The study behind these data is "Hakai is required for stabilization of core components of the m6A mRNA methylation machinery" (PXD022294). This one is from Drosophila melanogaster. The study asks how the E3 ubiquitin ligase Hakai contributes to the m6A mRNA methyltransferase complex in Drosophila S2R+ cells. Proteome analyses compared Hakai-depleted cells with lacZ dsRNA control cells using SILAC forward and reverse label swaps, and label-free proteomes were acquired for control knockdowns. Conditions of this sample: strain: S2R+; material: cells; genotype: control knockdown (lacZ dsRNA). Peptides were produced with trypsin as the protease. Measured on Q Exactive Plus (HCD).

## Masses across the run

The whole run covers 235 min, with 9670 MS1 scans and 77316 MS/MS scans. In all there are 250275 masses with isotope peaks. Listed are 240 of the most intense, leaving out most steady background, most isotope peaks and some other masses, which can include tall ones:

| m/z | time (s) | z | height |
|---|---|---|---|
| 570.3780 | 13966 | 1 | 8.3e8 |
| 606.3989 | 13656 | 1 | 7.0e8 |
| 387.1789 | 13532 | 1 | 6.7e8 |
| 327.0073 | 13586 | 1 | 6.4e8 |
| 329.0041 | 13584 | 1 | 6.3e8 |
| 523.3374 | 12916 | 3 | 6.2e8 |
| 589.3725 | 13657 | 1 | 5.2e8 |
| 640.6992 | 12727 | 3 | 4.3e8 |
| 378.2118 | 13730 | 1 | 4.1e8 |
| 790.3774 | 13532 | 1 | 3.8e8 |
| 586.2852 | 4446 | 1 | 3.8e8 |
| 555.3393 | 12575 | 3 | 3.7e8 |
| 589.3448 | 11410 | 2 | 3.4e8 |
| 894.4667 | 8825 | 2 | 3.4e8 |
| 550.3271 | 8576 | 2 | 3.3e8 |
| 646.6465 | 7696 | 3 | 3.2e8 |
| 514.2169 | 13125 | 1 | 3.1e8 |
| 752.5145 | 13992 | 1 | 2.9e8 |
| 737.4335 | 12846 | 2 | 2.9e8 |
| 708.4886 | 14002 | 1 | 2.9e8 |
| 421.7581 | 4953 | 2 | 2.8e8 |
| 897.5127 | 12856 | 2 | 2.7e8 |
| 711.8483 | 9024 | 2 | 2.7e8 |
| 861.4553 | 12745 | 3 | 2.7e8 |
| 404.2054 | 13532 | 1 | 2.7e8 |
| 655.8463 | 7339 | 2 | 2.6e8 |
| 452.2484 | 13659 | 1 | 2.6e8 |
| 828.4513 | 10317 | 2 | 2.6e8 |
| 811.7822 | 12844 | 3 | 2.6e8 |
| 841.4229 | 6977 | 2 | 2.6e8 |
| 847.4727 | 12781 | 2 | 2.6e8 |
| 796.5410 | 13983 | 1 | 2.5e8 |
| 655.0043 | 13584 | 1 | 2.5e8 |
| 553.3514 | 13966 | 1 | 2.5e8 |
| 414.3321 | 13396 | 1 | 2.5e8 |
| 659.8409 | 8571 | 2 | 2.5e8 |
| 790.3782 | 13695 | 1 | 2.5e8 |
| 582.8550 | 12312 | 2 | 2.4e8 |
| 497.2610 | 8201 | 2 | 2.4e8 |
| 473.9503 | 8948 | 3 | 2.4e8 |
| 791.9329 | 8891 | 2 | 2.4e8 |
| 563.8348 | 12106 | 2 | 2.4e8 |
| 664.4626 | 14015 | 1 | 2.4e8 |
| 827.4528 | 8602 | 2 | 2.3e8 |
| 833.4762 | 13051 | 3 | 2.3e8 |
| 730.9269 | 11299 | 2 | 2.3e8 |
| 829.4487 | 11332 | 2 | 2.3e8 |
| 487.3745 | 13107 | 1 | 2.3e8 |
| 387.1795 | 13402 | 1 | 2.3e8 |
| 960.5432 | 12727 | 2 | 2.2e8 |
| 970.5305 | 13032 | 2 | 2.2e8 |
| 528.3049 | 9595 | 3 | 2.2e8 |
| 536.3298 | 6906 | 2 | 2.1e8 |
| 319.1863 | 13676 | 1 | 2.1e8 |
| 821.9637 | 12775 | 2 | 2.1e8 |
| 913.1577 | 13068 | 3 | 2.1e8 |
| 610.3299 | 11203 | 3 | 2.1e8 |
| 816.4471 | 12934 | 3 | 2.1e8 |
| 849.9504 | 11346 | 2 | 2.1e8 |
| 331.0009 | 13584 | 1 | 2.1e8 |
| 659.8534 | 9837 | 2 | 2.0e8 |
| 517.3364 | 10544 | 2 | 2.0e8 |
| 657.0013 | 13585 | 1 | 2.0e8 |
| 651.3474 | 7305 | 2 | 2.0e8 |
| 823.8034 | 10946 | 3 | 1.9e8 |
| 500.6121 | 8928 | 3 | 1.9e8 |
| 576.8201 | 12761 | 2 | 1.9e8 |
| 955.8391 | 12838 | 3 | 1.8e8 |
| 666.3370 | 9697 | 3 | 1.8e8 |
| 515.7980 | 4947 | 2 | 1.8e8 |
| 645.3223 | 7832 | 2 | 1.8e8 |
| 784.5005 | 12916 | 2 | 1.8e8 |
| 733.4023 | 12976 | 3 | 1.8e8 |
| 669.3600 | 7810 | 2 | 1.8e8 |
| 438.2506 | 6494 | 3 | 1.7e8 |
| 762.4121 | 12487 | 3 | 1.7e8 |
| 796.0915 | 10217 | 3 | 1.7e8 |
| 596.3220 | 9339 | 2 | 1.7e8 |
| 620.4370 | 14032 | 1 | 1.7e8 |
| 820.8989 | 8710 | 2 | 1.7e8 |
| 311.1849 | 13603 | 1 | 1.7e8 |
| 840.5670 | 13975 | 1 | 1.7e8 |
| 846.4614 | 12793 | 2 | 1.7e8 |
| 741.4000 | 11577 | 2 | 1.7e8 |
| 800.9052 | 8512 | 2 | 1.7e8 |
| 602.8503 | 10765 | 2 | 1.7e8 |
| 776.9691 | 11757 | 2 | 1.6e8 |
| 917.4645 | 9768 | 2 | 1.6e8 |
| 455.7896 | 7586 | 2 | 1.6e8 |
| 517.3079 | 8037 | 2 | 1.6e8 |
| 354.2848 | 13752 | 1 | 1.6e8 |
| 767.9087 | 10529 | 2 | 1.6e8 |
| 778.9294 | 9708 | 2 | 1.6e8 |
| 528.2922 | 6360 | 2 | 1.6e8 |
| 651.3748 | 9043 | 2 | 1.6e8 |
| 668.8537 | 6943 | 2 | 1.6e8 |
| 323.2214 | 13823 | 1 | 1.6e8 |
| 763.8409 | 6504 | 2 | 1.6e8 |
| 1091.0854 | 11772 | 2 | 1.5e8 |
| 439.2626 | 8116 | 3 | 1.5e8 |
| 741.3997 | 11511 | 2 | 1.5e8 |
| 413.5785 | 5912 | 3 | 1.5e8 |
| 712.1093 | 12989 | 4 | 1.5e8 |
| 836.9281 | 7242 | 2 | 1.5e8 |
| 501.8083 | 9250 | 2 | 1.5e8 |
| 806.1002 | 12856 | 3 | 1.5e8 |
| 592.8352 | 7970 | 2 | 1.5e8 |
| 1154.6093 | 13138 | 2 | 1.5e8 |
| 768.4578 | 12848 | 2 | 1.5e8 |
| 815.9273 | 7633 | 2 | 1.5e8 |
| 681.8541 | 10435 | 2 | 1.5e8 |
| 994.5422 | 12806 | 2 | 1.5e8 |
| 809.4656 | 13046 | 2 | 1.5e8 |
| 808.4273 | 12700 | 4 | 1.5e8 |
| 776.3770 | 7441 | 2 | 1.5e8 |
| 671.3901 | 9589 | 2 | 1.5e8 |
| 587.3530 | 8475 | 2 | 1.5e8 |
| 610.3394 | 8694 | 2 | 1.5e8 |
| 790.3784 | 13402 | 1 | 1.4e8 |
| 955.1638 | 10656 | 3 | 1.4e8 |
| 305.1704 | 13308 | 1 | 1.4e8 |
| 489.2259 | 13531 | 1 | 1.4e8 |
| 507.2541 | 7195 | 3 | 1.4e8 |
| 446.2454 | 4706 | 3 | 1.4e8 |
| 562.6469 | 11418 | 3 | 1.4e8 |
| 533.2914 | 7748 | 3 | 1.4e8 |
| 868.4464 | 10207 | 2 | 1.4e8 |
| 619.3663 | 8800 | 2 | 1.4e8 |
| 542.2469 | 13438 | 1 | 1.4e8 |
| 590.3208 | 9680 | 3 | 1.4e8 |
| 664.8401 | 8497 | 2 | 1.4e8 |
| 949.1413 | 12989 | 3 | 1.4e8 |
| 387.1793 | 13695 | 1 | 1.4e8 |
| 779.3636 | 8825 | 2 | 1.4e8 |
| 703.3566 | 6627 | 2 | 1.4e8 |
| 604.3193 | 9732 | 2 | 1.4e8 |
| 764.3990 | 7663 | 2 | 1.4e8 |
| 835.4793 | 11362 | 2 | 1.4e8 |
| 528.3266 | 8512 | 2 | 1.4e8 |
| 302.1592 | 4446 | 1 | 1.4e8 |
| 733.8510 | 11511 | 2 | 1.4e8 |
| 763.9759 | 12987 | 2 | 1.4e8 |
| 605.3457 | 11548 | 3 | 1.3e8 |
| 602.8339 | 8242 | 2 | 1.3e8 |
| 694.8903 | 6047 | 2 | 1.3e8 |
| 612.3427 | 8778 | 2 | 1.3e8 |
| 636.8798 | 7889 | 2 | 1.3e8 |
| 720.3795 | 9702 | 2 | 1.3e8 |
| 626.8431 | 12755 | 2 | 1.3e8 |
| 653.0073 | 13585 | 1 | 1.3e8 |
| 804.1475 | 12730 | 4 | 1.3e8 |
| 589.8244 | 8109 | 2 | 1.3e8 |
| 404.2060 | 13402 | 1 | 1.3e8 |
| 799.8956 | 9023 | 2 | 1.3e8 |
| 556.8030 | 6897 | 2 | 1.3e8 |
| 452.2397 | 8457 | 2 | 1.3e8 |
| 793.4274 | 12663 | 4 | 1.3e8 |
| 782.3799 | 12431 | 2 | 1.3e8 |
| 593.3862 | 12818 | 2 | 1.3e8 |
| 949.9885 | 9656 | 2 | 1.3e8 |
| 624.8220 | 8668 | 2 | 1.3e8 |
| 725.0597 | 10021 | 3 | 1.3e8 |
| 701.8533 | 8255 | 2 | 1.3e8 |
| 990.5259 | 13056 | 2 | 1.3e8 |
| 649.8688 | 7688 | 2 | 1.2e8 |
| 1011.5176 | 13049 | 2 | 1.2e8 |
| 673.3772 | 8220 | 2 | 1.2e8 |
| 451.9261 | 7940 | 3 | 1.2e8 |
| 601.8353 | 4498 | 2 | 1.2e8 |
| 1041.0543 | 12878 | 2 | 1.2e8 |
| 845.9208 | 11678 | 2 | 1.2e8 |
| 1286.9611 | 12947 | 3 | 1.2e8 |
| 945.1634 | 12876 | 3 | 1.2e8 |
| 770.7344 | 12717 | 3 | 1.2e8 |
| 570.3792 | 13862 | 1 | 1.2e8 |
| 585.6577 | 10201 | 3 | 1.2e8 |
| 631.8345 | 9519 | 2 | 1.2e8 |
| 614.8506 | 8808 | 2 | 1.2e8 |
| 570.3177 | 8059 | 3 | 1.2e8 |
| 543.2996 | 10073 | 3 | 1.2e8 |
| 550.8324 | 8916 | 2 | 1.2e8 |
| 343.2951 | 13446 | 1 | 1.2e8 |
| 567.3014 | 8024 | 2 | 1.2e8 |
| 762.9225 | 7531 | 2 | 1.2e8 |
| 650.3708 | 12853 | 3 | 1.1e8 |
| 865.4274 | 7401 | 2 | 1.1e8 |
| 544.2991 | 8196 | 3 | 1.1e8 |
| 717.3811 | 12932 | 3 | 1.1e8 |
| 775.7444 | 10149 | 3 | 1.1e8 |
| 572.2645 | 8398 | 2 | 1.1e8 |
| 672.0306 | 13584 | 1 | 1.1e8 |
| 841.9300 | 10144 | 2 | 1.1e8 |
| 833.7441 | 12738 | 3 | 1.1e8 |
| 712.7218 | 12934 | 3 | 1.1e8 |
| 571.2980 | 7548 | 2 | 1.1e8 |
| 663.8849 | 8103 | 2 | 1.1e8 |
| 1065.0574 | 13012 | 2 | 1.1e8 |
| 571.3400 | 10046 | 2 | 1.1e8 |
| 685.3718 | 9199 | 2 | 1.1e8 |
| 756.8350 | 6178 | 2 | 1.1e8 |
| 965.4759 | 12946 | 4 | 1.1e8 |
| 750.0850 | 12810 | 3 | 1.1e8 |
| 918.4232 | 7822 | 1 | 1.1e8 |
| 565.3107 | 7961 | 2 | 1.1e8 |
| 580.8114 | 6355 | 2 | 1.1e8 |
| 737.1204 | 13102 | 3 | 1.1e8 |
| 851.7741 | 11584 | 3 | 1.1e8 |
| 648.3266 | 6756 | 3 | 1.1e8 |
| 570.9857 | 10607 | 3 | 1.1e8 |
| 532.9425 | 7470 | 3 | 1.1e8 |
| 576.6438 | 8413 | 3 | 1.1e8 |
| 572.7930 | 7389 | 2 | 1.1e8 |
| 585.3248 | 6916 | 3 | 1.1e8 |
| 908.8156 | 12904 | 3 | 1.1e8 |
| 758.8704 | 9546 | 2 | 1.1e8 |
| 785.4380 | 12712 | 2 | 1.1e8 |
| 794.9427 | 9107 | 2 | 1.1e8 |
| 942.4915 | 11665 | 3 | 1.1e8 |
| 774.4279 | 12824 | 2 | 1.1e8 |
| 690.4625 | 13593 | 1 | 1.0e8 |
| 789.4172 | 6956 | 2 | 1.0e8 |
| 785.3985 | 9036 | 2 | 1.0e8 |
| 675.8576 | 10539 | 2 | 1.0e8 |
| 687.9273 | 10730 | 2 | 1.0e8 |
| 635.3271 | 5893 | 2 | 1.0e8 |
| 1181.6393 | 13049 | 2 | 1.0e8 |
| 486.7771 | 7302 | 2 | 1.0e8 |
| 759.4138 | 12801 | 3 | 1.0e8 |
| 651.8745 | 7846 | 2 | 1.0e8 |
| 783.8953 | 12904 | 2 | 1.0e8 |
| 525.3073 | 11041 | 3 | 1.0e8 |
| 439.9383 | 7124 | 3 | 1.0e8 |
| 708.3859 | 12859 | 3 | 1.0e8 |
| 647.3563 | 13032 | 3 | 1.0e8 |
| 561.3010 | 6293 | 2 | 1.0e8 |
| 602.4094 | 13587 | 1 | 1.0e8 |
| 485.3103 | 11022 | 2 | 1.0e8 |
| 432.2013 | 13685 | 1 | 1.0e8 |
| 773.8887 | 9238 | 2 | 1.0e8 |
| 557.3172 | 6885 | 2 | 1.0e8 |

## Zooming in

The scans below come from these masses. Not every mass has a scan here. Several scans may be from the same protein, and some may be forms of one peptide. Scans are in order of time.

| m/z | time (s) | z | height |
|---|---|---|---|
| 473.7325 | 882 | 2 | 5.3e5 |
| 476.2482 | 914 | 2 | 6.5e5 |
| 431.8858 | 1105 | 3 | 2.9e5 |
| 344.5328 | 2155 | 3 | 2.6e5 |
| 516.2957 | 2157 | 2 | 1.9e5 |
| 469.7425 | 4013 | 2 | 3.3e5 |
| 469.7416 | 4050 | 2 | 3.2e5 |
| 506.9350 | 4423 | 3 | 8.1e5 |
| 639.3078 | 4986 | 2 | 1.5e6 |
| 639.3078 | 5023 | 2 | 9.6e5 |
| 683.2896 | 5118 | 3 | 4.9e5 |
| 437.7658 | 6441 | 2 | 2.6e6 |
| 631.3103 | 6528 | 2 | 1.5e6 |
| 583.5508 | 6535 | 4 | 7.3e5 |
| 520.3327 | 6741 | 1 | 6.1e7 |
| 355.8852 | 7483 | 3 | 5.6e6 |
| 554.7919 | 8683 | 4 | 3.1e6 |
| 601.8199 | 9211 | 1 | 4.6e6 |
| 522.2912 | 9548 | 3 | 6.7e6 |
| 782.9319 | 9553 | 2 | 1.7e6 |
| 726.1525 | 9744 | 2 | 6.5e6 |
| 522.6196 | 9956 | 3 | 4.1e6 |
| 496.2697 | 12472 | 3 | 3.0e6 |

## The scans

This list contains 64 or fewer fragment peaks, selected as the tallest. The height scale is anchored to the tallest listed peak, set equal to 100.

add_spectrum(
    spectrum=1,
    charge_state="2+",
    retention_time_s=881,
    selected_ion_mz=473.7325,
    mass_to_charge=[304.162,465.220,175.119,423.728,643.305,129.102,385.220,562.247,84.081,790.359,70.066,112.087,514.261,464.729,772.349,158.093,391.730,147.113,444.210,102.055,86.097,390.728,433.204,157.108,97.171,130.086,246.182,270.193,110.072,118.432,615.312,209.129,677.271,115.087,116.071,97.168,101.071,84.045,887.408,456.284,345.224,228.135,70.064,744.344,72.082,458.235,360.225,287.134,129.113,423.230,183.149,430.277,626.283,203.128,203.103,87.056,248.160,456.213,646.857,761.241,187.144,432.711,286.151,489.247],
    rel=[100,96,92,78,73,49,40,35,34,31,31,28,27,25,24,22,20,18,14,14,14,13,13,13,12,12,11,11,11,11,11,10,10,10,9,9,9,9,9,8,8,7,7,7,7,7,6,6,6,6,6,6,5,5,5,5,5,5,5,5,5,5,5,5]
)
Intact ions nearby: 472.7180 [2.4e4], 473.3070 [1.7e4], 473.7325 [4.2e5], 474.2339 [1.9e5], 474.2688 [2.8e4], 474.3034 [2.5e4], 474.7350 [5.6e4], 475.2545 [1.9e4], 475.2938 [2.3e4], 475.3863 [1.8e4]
Labelled peaks: 175.119 = y1 | 304.162 = y2 | 433.204 = y3 | 562.247 = y4 | 677.271 = y5 | 790.359 = y6 | 270.193 = b2 | 385.220 = b3 | 514.261 = b4 | 643.305 = b5 | 772.349 = b6 | 157.108 = y1-H2O | 158.093 = y1-NH3 | 286.151 = y2-H2O | 287.134 = y2-NH3 | 626.283 = b5-NH3 | 129.113 = a1 | 615.312 = a5 | 464.729 = precursor-H2O(2+) | 465.220 = precursor-NH3(2+) | 84.045 = immonium E-H2O | 86.097 = immonium L/I | 102.055 = immonium E | 112.087 = immonium R-NH3
Rank 1: RIDEEER (very high)
Protein: Ctr9, isoform A (Ctr9, Q7K0X3)

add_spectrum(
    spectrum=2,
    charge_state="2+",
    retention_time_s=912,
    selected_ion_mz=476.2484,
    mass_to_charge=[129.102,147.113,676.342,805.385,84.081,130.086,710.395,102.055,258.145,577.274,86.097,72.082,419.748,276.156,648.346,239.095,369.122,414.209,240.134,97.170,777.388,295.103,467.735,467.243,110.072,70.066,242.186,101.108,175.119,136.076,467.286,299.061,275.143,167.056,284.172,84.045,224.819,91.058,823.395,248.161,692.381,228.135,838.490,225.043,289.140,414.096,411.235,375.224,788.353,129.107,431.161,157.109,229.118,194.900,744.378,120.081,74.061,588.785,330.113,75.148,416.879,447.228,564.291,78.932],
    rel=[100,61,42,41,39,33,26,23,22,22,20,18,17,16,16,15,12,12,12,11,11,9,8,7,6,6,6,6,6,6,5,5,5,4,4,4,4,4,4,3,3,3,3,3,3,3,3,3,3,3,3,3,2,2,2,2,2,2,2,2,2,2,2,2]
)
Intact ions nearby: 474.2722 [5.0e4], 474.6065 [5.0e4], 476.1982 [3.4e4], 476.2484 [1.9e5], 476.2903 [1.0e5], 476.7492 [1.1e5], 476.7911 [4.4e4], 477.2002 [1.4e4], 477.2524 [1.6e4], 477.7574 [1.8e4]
Labelled peaks: 147.113 = y1 | 276.156 = y2 | 375.224 = y3 | 414.209 = b3 | 577.274 = b4 | 289.140 = b4(2+) | 676.342 = b5 | 805.385 = b6 | 129.102 = y1-H2O | 130.086 = y1-NH3 | 258.145 = y2-H2O | 788.353 = b6-NH3 | 648.346 = a5 | 777.388 = a6 | 467.243 = precursor-H2O(2+) | 467.735 = precursor-NH3(2+) | 229.118 = VE internal | 72.082 = immonium V | 84.045 = immonium E-H2O | 84.081 = immonium K-NH3 | 101.108 = immonium K | 102.055 = immonium E | 136.076 = immonium Y
Rank 1: RQEYVEK (high)
Protein: Ctr9, isoform A (Ctr9, Q7K0X3)

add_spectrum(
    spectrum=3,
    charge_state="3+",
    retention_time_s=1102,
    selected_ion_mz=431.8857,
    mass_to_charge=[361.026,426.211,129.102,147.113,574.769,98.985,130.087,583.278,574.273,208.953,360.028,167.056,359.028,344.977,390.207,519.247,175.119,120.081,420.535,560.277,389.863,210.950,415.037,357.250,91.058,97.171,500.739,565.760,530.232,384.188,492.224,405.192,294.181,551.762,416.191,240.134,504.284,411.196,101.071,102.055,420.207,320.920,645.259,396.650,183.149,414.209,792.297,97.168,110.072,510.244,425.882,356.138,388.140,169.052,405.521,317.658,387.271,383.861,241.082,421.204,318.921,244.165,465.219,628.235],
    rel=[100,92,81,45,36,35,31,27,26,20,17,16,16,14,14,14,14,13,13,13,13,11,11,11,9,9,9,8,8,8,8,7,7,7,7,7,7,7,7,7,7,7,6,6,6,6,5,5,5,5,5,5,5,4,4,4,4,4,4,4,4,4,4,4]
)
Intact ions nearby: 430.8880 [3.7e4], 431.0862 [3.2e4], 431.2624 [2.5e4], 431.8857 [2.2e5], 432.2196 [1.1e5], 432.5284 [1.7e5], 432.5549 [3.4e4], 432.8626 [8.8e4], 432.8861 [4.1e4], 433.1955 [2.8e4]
Labelled peaks: 147.113 = y1 | 294.181 = y2 | 390.207 = y6(2+) | 519.247 = y8(2+) | 583.278 = y9(2+) | 465.219 = b7(2+) | 500.739 = b8(2+) | 574.273 = b9(2+) | 129.102 = y1-H2O | 130.087 = y1-NH3 | 510.244 = y8-H2O(2+) | 574.769 = y9-NH3(2+) | 240.134 = b2-NH3 | 120.081 = b2-H2O(2+) | 492.224 = b8-NH3(2+) | 565.760 = b9-NH3(2+) | 425.882 = precursor-H2O(3+) | 426.211 = precursor-NH3(3+) | 101.071 = immonium Q | 102.055 = immonium E
Rank 1: KQEEEREAFK (very high)
Protein: Ctr9, isoform A (Ctr9, Q7K0X3)
Likely also present: SRGDNDM[Oxidation]M[Oxidation]PIK, 3+, precursor 432.53. Ions: 357.250 = y3 | 416.191 = b4 | 504.284 = y4 | 530.232 = b5 | 645.259 = b6 | 792.297 = b7

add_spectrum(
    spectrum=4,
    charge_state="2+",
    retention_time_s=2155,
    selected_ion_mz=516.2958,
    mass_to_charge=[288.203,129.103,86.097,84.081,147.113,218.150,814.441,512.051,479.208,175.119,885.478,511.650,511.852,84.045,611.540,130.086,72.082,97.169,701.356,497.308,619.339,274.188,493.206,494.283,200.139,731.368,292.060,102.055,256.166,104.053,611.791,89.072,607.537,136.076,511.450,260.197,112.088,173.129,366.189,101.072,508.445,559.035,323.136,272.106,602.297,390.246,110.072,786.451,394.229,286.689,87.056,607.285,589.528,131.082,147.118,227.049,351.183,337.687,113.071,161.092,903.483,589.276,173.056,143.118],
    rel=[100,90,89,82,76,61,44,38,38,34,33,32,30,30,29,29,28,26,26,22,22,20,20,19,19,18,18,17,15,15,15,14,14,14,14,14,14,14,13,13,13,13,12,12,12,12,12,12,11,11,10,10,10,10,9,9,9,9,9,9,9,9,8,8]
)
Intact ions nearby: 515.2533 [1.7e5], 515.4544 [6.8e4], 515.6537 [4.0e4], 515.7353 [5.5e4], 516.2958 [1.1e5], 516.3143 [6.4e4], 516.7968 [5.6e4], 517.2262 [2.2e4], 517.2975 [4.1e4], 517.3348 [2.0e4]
Labelled peaks: 147.113 = y1 | 218.150 = y2 | 286.689 = y5(2+) | 701.356 = b6 | 351.183 = b6(2+) | 814.441 = b7 | 885.478 = b8 | 129.103 = y1-H2O | 130.086 = y1-NH3 | 200.139 = y2-H2O | 161.092 = a2 | 786.451 = a7 | 84.045 = immonium Q-NH3 | 84.081 = immonium K-NH3 | 86.097 = immonium L/I | 101.072 = immonium Q | 112.088 = immonium R-NH3
Rank 1: TSRDQLLAK (high)
Protein: Ctr9, isoform A (Ctr9, Q7K0X3)

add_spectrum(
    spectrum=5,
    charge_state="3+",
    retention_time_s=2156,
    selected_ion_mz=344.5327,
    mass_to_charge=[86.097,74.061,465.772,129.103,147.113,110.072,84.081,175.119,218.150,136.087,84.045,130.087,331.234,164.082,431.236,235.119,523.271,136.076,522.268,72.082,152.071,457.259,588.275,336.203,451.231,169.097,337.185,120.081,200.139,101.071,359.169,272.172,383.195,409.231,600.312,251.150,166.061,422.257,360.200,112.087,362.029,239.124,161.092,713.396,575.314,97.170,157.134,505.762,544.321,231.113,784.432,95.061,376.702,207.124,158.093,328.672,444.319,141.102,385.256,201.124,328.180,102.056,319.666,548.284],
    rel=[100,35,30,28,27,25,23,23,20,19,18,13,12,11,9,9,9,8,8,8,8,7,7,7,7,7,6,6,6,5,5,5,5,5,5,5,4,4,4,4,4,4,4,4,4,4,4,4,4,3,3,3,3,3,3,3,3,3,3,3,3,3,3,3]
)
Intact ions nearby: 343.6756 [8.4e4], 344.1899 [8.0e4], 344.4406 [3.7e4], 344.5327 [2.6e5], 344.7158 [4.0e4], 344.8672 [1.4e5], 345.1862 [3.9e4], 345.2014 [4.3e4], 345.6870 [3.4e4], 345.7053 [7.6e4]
Labelled peaks: 147.113 = y1 | 74.061 = y1(2+) | 218.150 = y2 | 331.234 = y3 | 444.319 = y4 | 422.257 = y7(2+) | 465.772 = y8(2+) | 588.275 = b5 | 129.103 = y1-H2O | 130.087 = y1-NH3 | 200.139 = y2-H2O | 201.124 = y2-NH3 | 457.259 = y8-NH3(2+) | 161.092 = a2 | 359.169 = SRD internal | 84.045 = immonium Q-NH3 | 84.081 = immonium K-NH3 | 86.097 = immonium L/I | 101.071 = immonium Q | 112.087 = immonium R-NH3
Rank 1: TSRDQLLAK (very high)
Protein: Ctr9, isoform A (Ctr9, Q7K0X3)

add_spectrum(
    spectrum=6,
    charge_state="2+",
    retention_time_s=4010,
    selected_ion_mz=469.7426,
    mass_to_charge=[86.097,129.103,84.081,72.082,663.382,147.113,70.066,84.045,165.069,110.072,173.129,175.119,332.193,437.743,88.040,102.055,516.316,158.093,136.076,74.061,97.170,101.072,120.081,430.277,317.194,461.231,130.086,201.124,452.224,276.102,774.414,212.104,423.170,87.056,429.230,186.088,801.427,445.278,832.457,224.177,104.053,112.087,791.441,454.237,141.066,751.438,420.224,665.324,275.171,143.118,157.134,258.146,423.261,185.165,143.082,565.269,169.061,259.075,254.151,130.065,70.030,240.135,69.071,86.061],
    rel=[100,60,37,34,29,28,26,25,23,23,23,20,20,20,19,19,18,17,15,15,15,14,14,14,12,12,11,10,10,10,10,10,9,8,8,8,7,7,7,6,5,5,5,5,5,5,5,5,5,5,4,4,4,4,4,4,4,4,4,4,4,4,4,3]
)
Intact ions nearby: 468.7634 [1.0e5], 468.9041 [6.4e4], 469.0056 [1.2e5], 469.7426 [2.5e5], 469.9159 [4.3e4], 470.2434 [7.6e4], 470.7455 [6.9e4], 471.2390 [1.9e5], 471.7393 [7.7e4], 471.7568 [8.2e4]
Labelled peaks: 147.113 = y1 | 275.171 = y2 | 332.193 = y3 | 445.278 = y4 | 516.316 = y5 | 663.382 = y6 | 791.441 = y7 | 276.102 = b2 | 423.170 = b3 | 129.103 = y1-H2O | 130.086 = y1-NH3 | 258.146 = y2-NH3 | 774.414 = y7-NH3 | 212.104 = b2-CH4SO | 259.075 = b2-NH3 | 437.743 = precursor-CH4SO(2+) | 461.231 = precursor-NH3(2+) | 84.045 = immonium Q-NH3 | 84.081 = immonium K-NH3 | 86.097 = immonium L/I | 101.072 = immonium Q | 104.053 = immonium M | 120.081 = immonium F
Rank 1: M[Oxidation]QFALGQK (very high)
Protein: Ctr9, isoform A (Ctr9, Q7K0X3)

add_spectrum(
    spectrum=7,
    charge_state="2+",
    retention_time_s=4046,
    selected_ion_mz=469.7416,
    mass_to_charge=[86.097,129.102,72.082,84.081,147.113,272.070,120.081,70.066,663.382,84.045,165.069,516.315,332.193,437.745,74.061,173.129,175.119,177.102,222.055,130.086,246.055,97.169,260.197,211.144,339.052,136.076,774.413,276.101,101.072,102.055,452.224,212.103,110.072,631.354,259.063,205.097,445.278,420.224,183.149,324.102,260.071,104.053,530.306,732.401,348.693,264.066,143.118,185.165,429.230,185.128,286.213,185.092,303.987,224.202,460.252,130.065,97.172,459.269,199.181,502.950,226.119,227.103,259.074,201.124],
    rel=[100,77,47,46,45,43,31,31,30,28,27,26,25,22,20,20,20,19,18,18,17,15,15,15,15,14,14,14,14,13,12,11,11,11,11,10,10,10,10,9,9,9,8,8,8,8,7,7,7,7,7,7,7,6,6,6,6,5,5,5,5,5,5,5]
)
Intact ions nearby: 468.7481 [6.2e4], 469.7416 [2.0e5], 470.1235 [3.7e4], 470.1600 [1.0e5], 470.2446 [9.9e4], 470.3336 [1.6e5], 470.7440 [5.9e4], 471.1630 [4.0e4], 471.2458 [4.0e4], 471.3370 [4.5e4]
The same precursor as scan 6. Recurring here: that scan's b2, y1, y3, y4, y5 and y6.
Labelled peaks: 147.113 = y1 | 332.193 = y3 | 445.278 = y4 | 516.315 = y5 | 663.382 = y6 | 276.101 = b2 | 129.102 = y1-H2O | 130.086 = y1-NH3 | 774.413 = y7-NH3 | 212.103 = b2-CH4SO | 259.074 = b2-NH3 | 437.745 = precursor-CH4SO(2+) | 84.045 = immonium Q-NH3 | 84.081 = immonium K-NH3 | 86.097 = immonium L/I | 101.072 = immonium Q | 104.053 = immonium M | 120.081 = immonium F
Rank 1: M[Oxidation]QFALGQK (very high)
Protein: Ctr9, isoform A (Ctr9, Q7K0X3)
Likely also present: GFTTANGLR, 2+, precursor 468.75. Ions: 175.119 = y1 | 205.097 = b2 | 459.269 = y4 | 530.306 = y5 | 631.354 = y6 | 732.401 = y7

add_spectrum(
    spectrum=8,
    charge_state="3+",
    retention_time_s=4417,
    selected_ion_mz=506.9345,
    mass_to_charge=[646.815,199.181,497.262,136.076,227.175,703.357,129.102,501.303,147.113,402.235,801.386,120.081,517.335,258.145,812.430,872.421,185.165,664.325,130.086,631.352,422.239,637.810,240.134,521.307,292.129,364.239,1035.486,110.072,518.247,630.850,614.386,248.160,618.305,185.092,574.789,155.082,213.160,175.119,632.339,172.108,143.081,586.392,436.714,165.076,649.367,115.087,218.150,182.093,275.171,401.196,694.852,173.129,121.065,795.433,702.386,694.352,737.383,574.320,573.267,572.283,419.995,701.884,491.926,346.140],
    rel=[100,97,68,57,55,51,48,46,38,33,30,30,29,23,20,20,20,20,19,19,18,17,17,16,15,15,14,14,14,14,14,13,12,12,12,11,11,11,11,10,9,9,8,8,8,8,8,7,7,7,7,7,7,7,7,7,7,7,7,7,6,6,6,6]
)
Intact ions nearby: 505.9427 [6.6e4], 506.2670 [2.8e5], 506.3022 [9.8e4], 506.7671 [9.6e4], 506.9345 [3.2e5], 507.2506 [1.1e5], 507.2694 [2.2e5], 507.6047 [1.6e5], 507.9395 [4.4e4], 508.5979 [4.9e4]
Labelled peaks: 147.113 = y1 | 248.160 = y2 | 664.325 = y6 | 801.386 = y7 | 401.196 = y7(2+) | 872.421 = y8 | 436.714 = y8(2+) | 1035.486 = y9 | 518.247 = y9(2+) | 574.789 = y10(2+) | 618.305 = y11(2+) | 646.815 = y12(2+) | 703.357 = y13(2+) | 227.175 = b2 | 129.102 = y1-H2O | 130.086 = y1-NH3 | 637.810 = y12-H2O(2+) | 694.352 = y13-H2O(2+) | 199.181 = a2 | 240.134 = LGS-H2O internal | 258.145 = LGS internal | 110.072 = immonium H | 136.076 = immonium Y | 694.852 = y13-H2O(2+) M+1
Rank 1: ILGSLYAHSNSQTK (very high)
Protein: Ctr9, isoform A (Ctr9, Q7K0X3)
Likely also present: QAYQVFQK, 2+, precursor 506.27. Ions: 275.171 = y2 | 422.239 = y3 | 521.307 = y4 | 649.367 = y5 | 812.430 = y6

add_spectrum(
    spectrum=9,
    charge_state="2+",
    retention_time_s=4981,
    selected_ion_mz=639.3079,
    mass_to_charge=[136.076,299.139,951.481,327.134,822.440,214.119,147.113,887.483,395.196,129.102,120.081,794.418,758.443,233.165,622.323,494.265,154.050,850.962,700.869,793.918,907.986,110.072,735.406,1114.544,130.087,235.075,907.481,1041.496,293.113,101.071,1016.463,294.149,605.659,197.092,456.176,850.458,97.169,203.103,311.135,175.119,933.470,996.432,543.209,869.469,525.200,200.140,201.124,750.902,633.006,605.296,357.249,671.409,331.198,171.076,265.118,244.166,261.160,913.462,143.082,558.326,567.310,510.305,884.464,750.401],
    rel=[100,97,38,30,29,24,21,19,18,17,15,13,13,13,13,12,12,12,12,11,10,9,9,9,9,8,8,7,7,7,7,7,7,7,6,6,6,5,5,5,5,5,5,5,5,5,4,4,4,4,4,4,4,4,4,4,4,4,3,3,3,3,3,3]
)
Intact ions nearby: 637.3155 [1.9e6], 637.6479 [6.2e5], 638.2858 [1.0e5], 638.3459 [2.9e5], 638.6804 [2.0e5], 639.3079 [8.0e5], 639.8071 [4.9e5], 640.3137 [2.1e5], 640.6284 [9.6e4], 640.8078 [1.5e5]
Labelled peaks: 147.113 = y1 | 294.149 = y2 | 395.196 = y3 | 494.265 = y4 | 622.323 = y5 | 735.406 = y6 | 822.440 = y7 | 951.481 = y8 | 1114.544 = y9 | 327.134 = b2 | 456.176 = b3 | 543.209 = b4 | 129.102 = y1-H2O | 130.087 = y1-NH3 | 331.198 = y3-CH4SO | 558.326 = y5-CH4SO | 605.296 = y5-NH3 | 671.409 = y6-CH4SO | 758.443 = y7-CH4SO | 887.483 = y8-CH4SO | 933.470 = y8-H2O | 525.200 = b4-H2O | 299.139 = a2 | 201.124 = SI internal | 265.118 = YE-CO internal | 293.113 = YE internal | 101.071 = immonium Q | 136.076 = immonium Y
Rank 1: YYESIQVTM[Oxidation]K (very high)
Protein: Ctr9, isoform A (Ctr9, Q7K0X3)

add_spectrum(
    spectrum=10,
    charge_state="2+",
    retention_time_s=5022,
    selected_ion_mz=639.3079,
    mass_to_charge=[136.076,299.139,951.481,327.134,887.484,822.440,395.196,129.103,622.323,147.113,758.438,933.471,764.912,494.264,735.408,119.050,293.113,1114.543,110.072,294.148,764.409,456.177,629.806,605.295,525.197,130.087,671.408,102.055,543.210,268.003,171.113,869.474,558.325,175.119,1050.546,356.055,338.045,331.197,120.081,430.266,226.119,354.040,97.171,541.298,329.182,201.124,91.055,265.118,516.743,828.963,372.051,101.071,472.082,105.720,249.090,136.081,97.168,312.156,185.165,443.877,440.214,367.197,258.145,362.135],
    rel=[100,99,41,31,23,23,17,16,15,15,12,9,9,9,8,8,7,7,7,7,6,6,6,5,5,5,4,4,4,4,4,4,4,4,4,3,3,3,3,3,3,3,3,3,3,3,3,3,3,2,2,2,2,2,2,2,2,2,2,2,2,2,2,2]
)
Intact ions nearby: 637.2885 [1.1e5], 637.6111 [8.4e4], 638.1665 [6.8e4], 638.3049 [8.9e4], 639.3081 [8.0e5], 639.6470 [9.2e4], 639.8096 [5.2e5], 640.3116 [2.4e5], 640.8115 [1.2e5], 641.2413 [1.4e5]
Same precursor as scan 9. The peaks in common include that scan's y2, y3, y4, y5, y6, y7, y8 and y9.
Labelled peaks: 147.113 = y1 | 294.148 = y2 | 395.196 = y3 | 494.264 = y4 | 622.323 = y5 | 735.408 = y6 | 822.440 = y7 | 951.481 = y8 | 1114.543 = y9 | 327.134 = b2 | 456.177 = b3 | 543.210 = b4 | 129.103 = y1-H2O | 130.087 = y1-NH3 | 331.197 = y3-CH4SO | 430.266 = y4-CH4SO | 558.325 = y5-CH4SO | 605.295 = y5-NH3 | 671.408 = y6-CH4SO | 758.438 = y7-CH4SO | 887.484 = y8-CH4SO | 933.471 = y8-H2O | 1050.546 = y9-CH4SO | 525.197 = b4-H2O | 299.139 = a2 | 201.124 = SI internal | 249.090 = TM[Oxidation] internal | 265.118 = YE-CO internal | 293.113 = YE internal | 329.182 = SIQ internal | 101.071 = immonium Q | 102.055 = immonium E | 136.076 = immonium Y
Rank 1: YYESIQVTM[Oxidation]K (very high)
Protein: Ctr9, isoform A (Ctr9, Q7K0X3)

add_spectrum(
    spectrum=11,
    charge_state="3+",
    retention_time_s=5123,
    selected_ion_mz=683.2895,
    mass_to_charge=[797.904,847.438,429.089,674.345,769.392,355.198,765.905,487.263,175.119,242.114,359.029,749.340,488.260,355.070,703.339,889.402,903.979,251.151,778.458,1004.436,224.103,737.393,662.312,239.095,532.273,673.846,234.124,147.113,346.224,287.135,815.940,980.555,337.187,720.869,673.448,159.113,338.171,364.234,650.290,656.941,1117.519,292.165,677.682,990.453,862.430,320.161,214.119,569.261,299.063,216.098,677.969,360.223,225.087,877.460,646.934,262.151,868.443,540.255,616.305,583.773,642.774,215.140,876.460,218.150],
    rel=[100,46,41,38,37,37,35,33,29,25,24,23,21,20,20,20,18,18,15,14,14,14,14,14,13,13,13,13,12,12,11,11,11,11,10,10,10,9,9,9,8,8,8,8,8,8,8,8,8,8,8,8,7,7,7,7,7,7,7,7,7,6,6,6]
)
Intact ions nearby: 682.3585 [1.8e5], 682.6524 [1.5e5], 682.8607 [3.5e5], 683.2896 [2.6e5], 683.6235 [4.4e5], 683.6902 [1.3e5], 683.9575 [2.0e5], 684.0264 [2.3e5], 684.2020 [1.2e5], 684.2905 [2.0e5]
Labelled peaks: no assignments
Rank 1: not identified

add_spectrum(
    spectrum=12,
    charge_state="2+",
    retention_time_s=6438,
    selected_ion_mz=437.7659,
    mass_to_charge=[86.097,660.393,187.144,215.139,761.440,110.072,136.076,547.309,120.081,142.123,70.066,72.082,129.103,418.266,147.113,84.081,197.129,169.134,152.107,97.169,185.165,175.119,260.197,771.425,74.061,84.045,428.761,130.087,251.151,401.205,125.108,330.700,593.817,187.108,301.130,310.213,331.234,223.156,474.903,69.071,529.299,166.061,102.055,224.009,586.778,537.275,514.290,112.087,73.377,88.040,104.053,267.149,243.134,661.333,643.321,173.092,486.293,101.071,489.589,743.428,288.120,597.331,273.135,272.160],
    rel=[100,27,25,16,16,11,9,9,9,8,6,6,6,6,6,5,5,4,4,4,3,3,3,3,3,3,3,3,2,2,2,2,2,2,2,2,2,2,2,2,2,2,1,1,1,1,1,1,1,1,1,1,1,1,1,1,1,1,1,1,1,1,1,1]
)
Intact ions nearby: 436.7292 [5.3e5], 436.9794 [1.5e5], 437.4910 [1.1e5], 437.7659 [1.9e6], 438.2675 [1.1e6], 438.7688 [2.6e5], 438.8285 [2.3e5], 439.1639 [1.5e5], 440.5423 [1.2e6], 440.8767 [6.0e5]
Labelled peaks: 147.113 = y1 | 260.197 = y2 | 331.234 = y3 | 418.266 = y4 | 547.309 = y5 | 660.393 = y6 | 330.700 = y6(2+) | 761.440 = y7 | 215.139 = b2 | 129.103 = y1-H2O | 130.087 = y1-NH3 | 529.299 = y5-H2O | 743.428 = y7-H2O | 197.129 = b2-H2O | 310.213 = b3-H2O | 597.331 = b6-H2O | 187.144 = a2 | 428.761 = precursor-H2O(2+) | 243.134 = LE internal | 272.160 = SAL internal | 288.120 = ESA internal | 401.205 = LESA internal | 74.061 = immonium T | 84.045 = immonium E-H2O | 84.081 = immonium K-NH3 | 86.097 = immonium L/I | 102.055 = immonium E
Rank 1: LTLESALK (very high)
Protein: Ctr9, isoform A (Ctr9, Q7K0X3)

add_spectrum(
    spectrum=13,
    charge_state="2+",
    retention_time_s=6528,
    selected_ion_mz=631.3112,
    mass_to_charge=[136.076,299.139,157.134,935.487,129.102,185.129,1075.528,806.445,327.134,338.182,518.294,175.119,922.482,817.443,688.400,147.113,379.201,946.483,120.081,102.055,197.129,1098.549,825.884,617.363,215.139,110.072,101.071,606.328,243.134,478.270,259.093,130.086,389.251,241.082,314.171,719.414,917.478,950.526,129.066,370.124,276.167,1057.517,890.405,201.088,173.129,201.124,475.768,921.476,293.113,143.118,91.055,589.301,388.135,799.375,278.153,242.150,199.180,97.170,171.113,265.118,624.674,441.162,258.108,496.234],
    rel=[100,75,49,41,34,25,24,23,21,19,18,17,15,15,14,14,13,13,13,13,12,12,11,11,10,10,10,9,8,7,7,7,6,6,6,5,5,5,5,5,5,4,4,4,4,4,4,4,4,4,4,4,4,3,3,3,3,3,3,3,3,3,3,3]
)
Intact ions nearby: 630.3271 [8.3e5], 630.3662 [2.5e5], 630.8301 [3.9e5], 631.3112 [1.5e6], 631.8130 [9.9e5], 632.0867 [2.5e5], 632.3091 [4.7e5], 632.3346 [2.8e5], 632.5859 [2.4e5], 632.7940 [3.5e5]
Against scan 9, the neutral mass is about 15.99 Da lighter. The peaks in common include that scan's b2 and y1. Moved by the same mass: scan 9's y2 to 278.153, y3 to 379.201, y4 to 478.270, y5 to 606.328, y6 to 719.414.
Labelled peaks: 147.113 = y1 | 278.153 = y2 | 379.201 = y3 | 478.270 = y4 | 606.328 = y5 | 719.414 = y6 | 806.445 = y7 | 935.487 = y8 | 1098.549 = y9 | 327.134 = b2 | 129.102 = y1-H2O | 130.086 = y1-NH3 | 589.301 = y5-NH3 | 917.478 = y8-H2O | 299.139 = a2 | 173.129 = SI-CO internal | 201.124 = SI internal | 242.150 = IQ internal | 265.118 = YE-CO internal | 293.113 = YE internal | 101.071 = immonium Q | 102.055 = immonium E | 136.076 = immonium Y
Rank 1: YYESIQVTMK (very high)
Protein: Ctr9, isoform A (Ctr9, Q7K0X3)

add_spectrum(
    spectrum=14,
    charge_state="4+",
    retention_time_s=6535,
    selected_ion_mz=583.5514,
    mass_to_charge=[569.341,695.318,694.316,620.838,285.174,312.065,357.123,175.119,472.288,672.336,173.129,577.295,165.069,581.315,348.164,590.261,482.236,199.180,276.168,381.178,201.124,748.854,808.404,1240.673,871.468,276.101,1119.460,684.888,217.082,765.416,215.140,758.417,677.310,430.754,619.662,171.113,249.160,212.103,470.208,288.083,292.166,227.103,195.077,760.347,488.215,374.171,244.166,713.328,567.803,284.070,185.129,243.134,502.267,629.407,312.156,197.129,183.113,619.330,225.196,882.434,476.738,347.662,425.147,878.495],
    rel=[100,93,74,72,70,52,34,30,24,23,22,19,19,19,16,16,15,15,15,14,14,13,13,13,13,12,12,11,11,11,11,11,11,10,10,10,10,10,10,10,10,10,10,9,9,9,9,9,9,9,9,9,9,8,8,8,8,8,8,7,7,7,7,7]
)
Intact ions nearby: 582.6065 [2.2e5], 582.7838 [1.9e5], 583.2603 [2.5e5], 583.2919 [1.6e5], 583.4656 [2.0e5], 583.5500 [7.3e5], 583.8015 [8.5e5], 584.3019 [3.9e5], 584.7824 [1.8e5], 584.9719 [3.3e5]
Labelled peaks: 175.119 = y1 | 276.168 = y2 | 472.288 = y4 | 569.341 = y5 | 285.174 = y5(2+) | 430.754 = y7(2+) | 1240.673 = y11 | 620.838 = y11(2+) | 684.888 = y12(2+) | 758.417 = y13(2+) | 871.468 = y15(2+) | 581.315 = y15(3+) | 619.330 = y16(3+) | 276.101 = b2 | 590.261 = b5 | 212.103 = b2-CH4SO | 374.171 = PEF internal | 381.178 = PPAD internal | 488.215 = NPEF internal | 502.267 = PEFK internal | 672.336 = PPADYK internal | 619.662 = y16(3+) M+1
Rank 1: M[Oxidation]QTVNPEFKPPADYKPPVTR (very high)
Protein: Branchpoint-bridging protein (SF1, Q9VEJ1)

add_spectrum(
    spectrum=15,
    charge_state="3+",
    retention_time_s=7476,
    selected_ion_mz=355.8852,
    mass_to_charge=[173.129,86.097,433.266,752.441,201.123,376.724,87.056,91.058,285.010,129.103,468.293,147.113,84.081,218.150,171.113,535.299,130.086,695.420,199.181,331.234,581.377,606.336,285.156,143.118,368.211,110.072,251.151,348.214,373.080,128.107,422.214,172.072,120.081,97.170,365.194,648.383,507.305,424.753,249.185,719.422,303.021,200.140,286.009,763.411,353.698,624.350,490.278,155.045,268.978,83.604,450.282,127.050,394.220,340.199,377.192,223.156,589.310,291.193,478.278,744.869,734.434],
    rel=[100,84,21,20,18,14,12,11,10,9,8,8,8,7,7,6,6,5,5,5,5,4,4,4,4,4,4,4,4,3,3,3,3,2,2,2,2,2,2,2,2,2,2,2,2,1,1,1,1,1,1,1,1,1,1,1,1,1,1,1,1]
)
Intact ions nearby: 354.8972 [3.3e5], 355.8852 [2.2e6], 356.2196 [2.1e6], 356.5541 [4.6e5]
Labelled peaks: 147.113 = y1 | 218.150 = y2 | 331.234 = y3 | 468.293 = y4 | 581.377 = y5 | 291.193 = y5(2+) | 695.420 = y6 | 348.214 = y6(2+) | 752.441 = y7 | 376.724 = y7(2+) | 433.266 = y8(2+) | 201.123 = b2 | 368.211 = b7(2+) | 424.753 = b8(2+) | 129.103 = y1-H2O | 130.086 = y1-NH3 | 200.140 = y2-H2O | 450.282 = y4-H2O | 173.129 = a2 | 143.118 = LG-CO internal | 171.113 = LG internal | 172.072 = GN internal | 223.156 = LH-CO internal | 251.151 = LH internal | 285.156 = LGN internal | 365.194 = NLH internal | 422.214 = GNLH internal | 478.278 = NLHL internal | 84.081 = immonium K-NH3 | 86.097 = immonium L/I | 87.056 = immonium N | 110.072 = immonium H
Rank 1: SLLGNLHLAK (very high)
Protein: Ctr9, isoform A (Ctr9, Q7K0X3)

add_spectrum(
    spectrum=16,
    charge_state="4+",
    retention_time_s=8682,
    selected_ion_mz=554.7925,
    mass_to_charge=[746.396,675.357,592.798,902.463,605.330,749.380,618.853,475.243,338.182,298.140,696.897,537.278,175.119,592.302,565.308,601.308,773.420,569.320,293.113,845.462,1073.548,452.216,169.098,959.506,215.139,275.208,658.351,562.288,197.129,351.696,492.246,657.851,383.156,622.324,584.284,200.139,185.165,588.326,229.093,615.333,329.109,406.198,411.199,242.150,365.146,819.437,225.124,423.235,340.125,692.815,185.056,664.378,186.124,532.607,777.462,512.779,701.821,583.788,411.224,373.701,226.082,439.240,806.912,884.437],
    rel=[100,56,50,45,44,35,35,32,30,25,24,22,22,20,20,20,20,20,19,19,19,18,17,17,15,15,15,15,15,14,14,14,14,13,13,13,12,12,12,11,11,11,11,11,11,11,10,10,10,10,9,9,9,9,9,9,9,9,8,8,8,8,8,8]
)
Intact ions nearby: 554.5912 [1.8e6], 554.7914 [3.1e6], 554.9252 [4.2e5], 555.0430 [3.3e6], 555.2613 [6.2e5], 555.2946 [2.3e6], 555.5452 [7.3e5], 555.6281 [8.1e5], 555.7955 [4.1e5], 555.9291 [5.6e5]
Labelled peaks: 175.119 = y1 | 338.182 = y2 | 475.243 = y3 | 588.326 = y4 | 675.357 = y5 | 746.396 = y6 | 373.701 = y6(2+) | 845.462 = y7 | 423.235 = y7(2+) | 959.506 = y8 | 1073.548 = y9 | 537.278 = y9(2+) | 601.308 = y10(2+) | 657.851 = y11(2+) | 200.139 = b2 | 492.246 = b4 | 605.330 = b5 | 351.696 = b6(2+) | 773.420 = b7 | 902.463 = b8 | 592.302 = y10-H2O(2+) | 592.798 = y10-NH3(2+) | 749.380 = y13-NH3(2+) | 169.098 = PA internal | 229.093 = NN internal | 242.150 = IQ internal | 293.113 = YE internal | 298.140 = PAE internal | 406.198 = YEI internal | 411.224 = EIPA internal | 658.351 = y11(2+) M+1
Rank 1: AKYEIPAEIQNNVASLHYR (very high)
Protein: Ctr9, isoform A (Ctr9, Q7K0X3)

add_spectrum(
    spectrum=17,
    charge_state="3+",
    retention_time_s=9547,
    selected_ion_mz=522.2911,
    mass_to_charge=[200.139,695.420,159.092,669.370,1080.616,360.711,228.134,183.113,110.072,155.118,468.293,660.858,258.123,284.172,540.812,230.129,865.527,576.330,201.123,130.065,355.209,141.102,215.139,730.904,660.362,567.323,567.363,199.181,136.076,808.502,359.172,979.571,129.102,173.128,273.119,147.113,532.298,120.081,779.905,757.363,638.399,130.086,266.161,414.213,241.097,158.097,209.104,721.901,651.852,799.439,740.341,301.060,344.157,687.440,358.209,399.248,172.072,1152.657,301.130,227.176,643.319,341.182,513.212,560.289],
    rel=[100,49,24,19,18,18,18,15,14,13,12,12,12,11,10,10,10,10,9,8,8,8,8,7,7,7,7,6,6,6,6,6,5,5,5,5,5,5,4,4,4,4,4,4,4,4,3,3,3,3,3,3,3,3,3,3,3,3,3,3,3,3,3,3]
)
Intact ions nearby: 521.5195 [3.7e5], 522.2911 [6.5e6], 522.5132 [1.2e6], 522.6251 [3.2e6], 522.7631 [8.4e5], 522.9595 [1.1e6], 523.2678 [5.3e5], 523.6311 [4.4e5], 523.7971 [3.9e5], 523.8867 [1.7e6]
Labelled peaks: 147.113 = y1 | 284.172 = y2 | 355.209 = y3 | 468.293 = y4 | 567.363 = y5 | 638.399 = y6 | 695.420 = y7 | 808.502 = y8 | 865.527 = y9 | 979.571 = y10 | 1080.616 = y11 | 540.812 = y11(2+) | 576.330 = y12(2+) | 669.370 = y13(2+) | 228.134 = b2 | 414.213 = b3 | 757.363 = b7 | 129.102 = y1-H2O | 130.086 = y1-NH3 | 266.161 = y2-H2O | 532.298 = y11-NH3(2+) | 567.323 = y12-H2O(2+) | 660.362 = y13-H2O(2+) | 660.858 = y13-NH3(2+) | 740.341 = b7-NH3 | 200.139 = a2 | 172.072 = NG internal | 209.104 = AH internal | 230.129 = WA-CO internal | 258.123 = WA internal | 273.119 = TNG internal | 344.157 = ATNG internal | 359.172 = WAT internal | 110.072 = immonium H | 159.092 = immonium W
Rank 1: NIWATNGIGAVLAHK (very high)
Protein: Ctr9, isoform A (Ctr9, Q7K0X3)

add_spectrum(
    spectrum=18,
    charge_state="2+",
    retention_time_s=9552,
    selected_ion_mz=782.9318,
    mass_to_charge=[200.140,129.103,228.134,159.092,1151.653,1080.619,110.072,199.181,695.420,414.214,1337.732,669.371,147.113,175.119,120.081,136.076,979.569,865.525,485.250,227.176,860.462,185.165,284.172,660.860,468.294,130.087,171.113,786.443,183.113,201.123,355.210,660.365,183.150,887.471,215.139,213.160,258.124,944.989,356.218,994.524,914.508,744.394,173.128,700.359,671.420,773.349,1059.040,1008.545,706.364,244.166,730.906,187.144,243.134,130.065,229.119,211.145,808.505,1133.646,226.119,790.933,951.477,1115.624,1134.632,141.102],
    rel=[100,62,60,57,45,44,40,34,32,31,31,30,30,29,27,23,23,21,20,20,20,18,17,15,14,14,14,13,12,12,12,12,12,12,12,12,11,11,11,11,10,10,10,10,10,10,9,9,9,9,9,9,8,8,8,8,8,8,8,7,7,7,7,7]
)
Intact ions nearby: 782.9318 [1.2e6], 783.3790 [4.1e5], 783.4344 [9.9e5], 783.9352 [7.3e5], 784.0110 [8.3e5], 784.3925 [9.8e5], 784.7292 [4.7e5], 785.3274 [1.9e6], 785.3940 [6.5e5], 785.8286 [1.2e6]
The same neutral mass as scan 17, at another charge and at about the same time. Recurring here: that scan's y3, y4, y7, y8, y9, y10, y11 and y13(2+).
Labelled peaks: 147.113 = y1 | 284.172 = y2 | 355.210 = y3 | 468.294 = y4 | 695.420 = y7 | 808.505 = y8 | 865.525 = y9 | 979.569 = y10 | 1080.619 = y11 | 1151.653 = y12 | 1337.732 = y13 | 669.371 = y13(2+) | 228.134 = b2 | 414.214 = b3 | 485.250 = b4 | 129.103 = y1-H2O | 130.087 = y1-NH3 | 1133.646 = y12-H2O | 1134.632 = y12-NH3 | 660.365 = y13-H2O(2+) | 660.860 = y13-NH3(2+) | 200.140 = a2 | 171.113 = GI internal | 185.165 = VL-CO internal | 213.160 = VL internal | 258.124 = WA internal | 110.072 = immonium H | 159.092 = immonium W
Rank 1: NIWATNGIGAVLAHK (very high)
Protein: Ctr9, isoform A (Ctr9, Q7K0X3)

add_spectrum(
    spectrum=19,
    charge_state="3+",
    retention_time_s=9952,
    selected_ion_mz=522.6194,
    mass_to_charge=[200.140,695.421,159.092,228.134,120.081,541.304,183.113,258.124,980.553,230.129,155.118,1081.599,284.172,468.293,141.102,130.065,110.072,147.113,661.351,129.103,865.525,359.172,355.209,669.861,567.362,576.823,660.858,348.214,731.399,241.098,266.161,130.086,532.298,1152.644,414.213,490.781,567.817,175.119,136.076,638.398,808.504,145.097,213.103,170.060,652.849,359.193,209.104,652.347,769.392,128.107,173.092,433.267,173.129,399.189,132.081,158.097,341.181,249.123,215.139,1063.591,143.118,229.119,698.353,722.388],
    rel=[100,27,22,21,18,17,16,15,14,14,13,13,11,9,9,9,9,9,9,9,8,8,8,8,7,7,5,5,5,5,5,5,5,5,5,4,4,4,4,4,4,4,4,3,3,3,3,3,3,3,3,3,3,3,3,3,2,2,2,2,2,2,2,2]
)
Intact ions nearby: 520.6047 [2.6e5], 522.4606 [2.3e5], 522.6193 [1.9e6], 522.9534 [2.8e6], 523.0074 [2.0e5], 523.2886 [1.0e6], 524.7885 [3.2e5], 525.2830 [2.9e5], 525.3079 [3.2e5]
Relative to scan 17, the neutral mass is about 0.98 Da heavier. Recurring here: scan 17's y2, y3, y4, y5, y6, y7, y8 and y9. Moved by the same mass, divided by the ion's charge: that scan's y10 to 980.553, y11 to 1081.599, y11(2+) to 541.304, y12(2+) to 576.823, y13(2+) to 669.861.
Labelled peaks: 147.113 = y1 | 284.172 = y2 | 355.209 = y3 | 468.293 = y4 | 567.362 = y5 | 638.398 = y6 | 695.421 = y7 | 348.214 = y7(2+) | 808.504 = y8 | 865.525 = y9 | 433.267 = y9(2+) | 980.553 = y10 | 490.781 = y10(2+) | 1081.599 = y11 | 541.304 = y11(2+) | 1152.644 = y12 | 576.823 = y12(2+) | 669.861 = y13(2+) | 228.134 = b2 | 414.213 = b3 | 129.103 = y1-H2O | 130.086 = y1-NH3 | 266.161 = y2-H2O | 1063.591 = y11-H2O | 532.298 = y11-H2O(2+) | 567.817 = y12-H2O(2+) | 660.858 = y13-H2O(2+) | 661.351 = y13-NH3(2+) | 200.140 = a2 | 145.097 = AT-CO internal | 173.092 = AT internal | 209.104 = AH internal | 230.129 = WA-CO internal | 258.124 = WA internal | 359.172 = WAT internal | 110.072 = immonium H | 159.092 = immonium W
Rank 1: NIWATN[Deamidated]GIGAVLAHK (very high)
Protein: Ctr9, isoform A (Ctr9, Q7K0X3)

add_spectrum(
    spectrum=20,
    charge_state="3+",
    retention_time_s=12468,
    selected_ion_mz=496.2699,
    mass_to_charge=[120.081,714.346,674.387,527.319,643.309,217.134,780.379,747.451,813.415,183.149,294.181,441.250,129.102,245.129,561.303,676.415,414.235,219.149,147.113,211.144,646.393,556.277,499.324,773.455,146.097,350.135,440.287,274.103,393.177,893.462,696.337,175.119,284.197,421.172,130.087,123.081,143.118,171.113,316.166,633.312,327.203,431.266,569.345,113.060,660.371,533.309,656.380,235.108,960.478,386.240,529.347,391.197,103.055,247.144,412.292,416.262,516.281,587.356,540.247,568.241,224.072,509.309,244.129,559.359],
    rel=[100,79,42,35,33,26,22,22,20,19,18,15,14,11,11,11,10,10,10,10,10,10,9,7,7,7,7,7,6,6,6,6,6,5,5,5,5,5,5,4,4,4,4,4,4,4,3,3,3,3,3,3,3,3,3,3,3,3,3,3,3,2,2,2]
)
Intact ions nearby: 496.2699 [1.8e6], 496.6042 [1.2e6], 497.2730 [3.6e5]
Labelled peaks: 147.113 = y1 | 294.181 = y2 | 441.250 = y3 | 556.277 = y4 | 643.309 = y5 | 714.346 = y6 | 813.415 = y7 | 960.478 = y8 | 244.129 = b2 | 414.235 = b4 | 527.319 = b5 | 674.387 = b6 | 773.455 = b7 | 129.102 = y1-H2O | 130.087 = y1-NH3 | 696.337 = y6-H2O | 509.309 = b5-H2O | 656.380 = b6-H2O | 386.240 = a4 | 499.324 = a5 | 646.393 = a6 | 143.118 = GL-CO internal | 171.113 = GL internal | 219.149 = FV-CO internal | 247.144 = FV internal | 274.103 = ASD internal | 284.197 = GLI internal | 350.135 = SDF internal | 412.292 = KGLI internal | 421.172 = ASDF internal | 431.266 = GLIF internal | 120.081 = immonium F
Rank 1: DKGLIFVASDFFK (very high)
Protein: Ctr9, isoform A (Ctr9, Q7K0X3)

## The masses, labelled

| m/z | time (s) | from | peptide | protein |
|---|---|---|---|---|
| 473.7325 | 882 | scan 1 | RIDEEER | Ctr9 |
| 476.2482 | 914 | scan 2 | RQEYVEK | Ctr9 |
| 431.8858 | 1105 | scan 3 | KQEEEREAFK | Ctr9 |
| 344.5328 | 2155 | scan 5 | TSRDQLLAK | Ctr9 |
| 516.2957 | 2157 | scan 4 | TSRDQLLAK | Ctr9 |
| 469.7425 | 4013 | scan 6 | M[Oxidation]QFALGQK | Ctr9 |
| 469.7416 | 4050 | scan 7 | M[Oxidation]QFALGQK | Ctr9 |
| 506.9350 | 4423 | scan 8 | ILGSLYAHSNSQTK | Ctr9 |
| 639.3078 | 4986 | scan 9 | YYESIQVTM[Oxidation]K | Ctr9 |
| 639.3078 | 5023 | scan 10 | YYESIQVTM[Oxidation]K | Ctr9 |
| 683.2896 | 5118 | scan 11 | unknown | - |
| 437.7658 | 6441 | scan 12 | LTLESALK | Ctr9 |
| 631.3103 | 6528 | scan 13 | YYESIQVTMK | Ctr9 |
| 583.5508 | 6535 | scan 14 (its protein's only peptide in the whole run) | M[Oxidation]QTVNPEFKPPADYKPPVTR | SF1 (rests on one peptide) |
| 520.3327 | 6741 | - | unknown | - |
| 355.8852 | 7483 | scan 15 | SLLGNLHLAK | Ctr9 |
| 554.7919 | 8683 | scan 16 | AKYEIPAEIQNNVASLHYR | Ctr9 |
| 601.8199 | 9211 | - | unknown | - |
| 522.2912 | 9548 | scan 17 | NIWATNGIGAVLAHK | Ctr9 |
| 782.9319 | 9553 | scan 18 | NIWATNGIGAVLAHK | Ctr9 |
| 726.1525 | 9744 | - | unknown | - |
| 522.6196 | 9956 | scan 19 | NIWATN[Deamidated]GIGAVLAHK | Ctr9 |
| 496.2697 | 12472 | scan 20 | DKGLIFVASDFFK | Ctr9 |

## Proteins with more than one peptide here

- Scans 1, 2, 3, 4, 5, 6, 7, 8, 9, 10, 12, 13, 15, 16, 17, 18, 19 and 20: 12 peptides of Ctr9, isoform A (Ctr9, Q7K0X3). These scans cover residues 380-393, 445-463, 472-479, 491-500, 543-555, 569-586, 646-660, 833-839, 844-853 and 869-884 of its 1150 residues.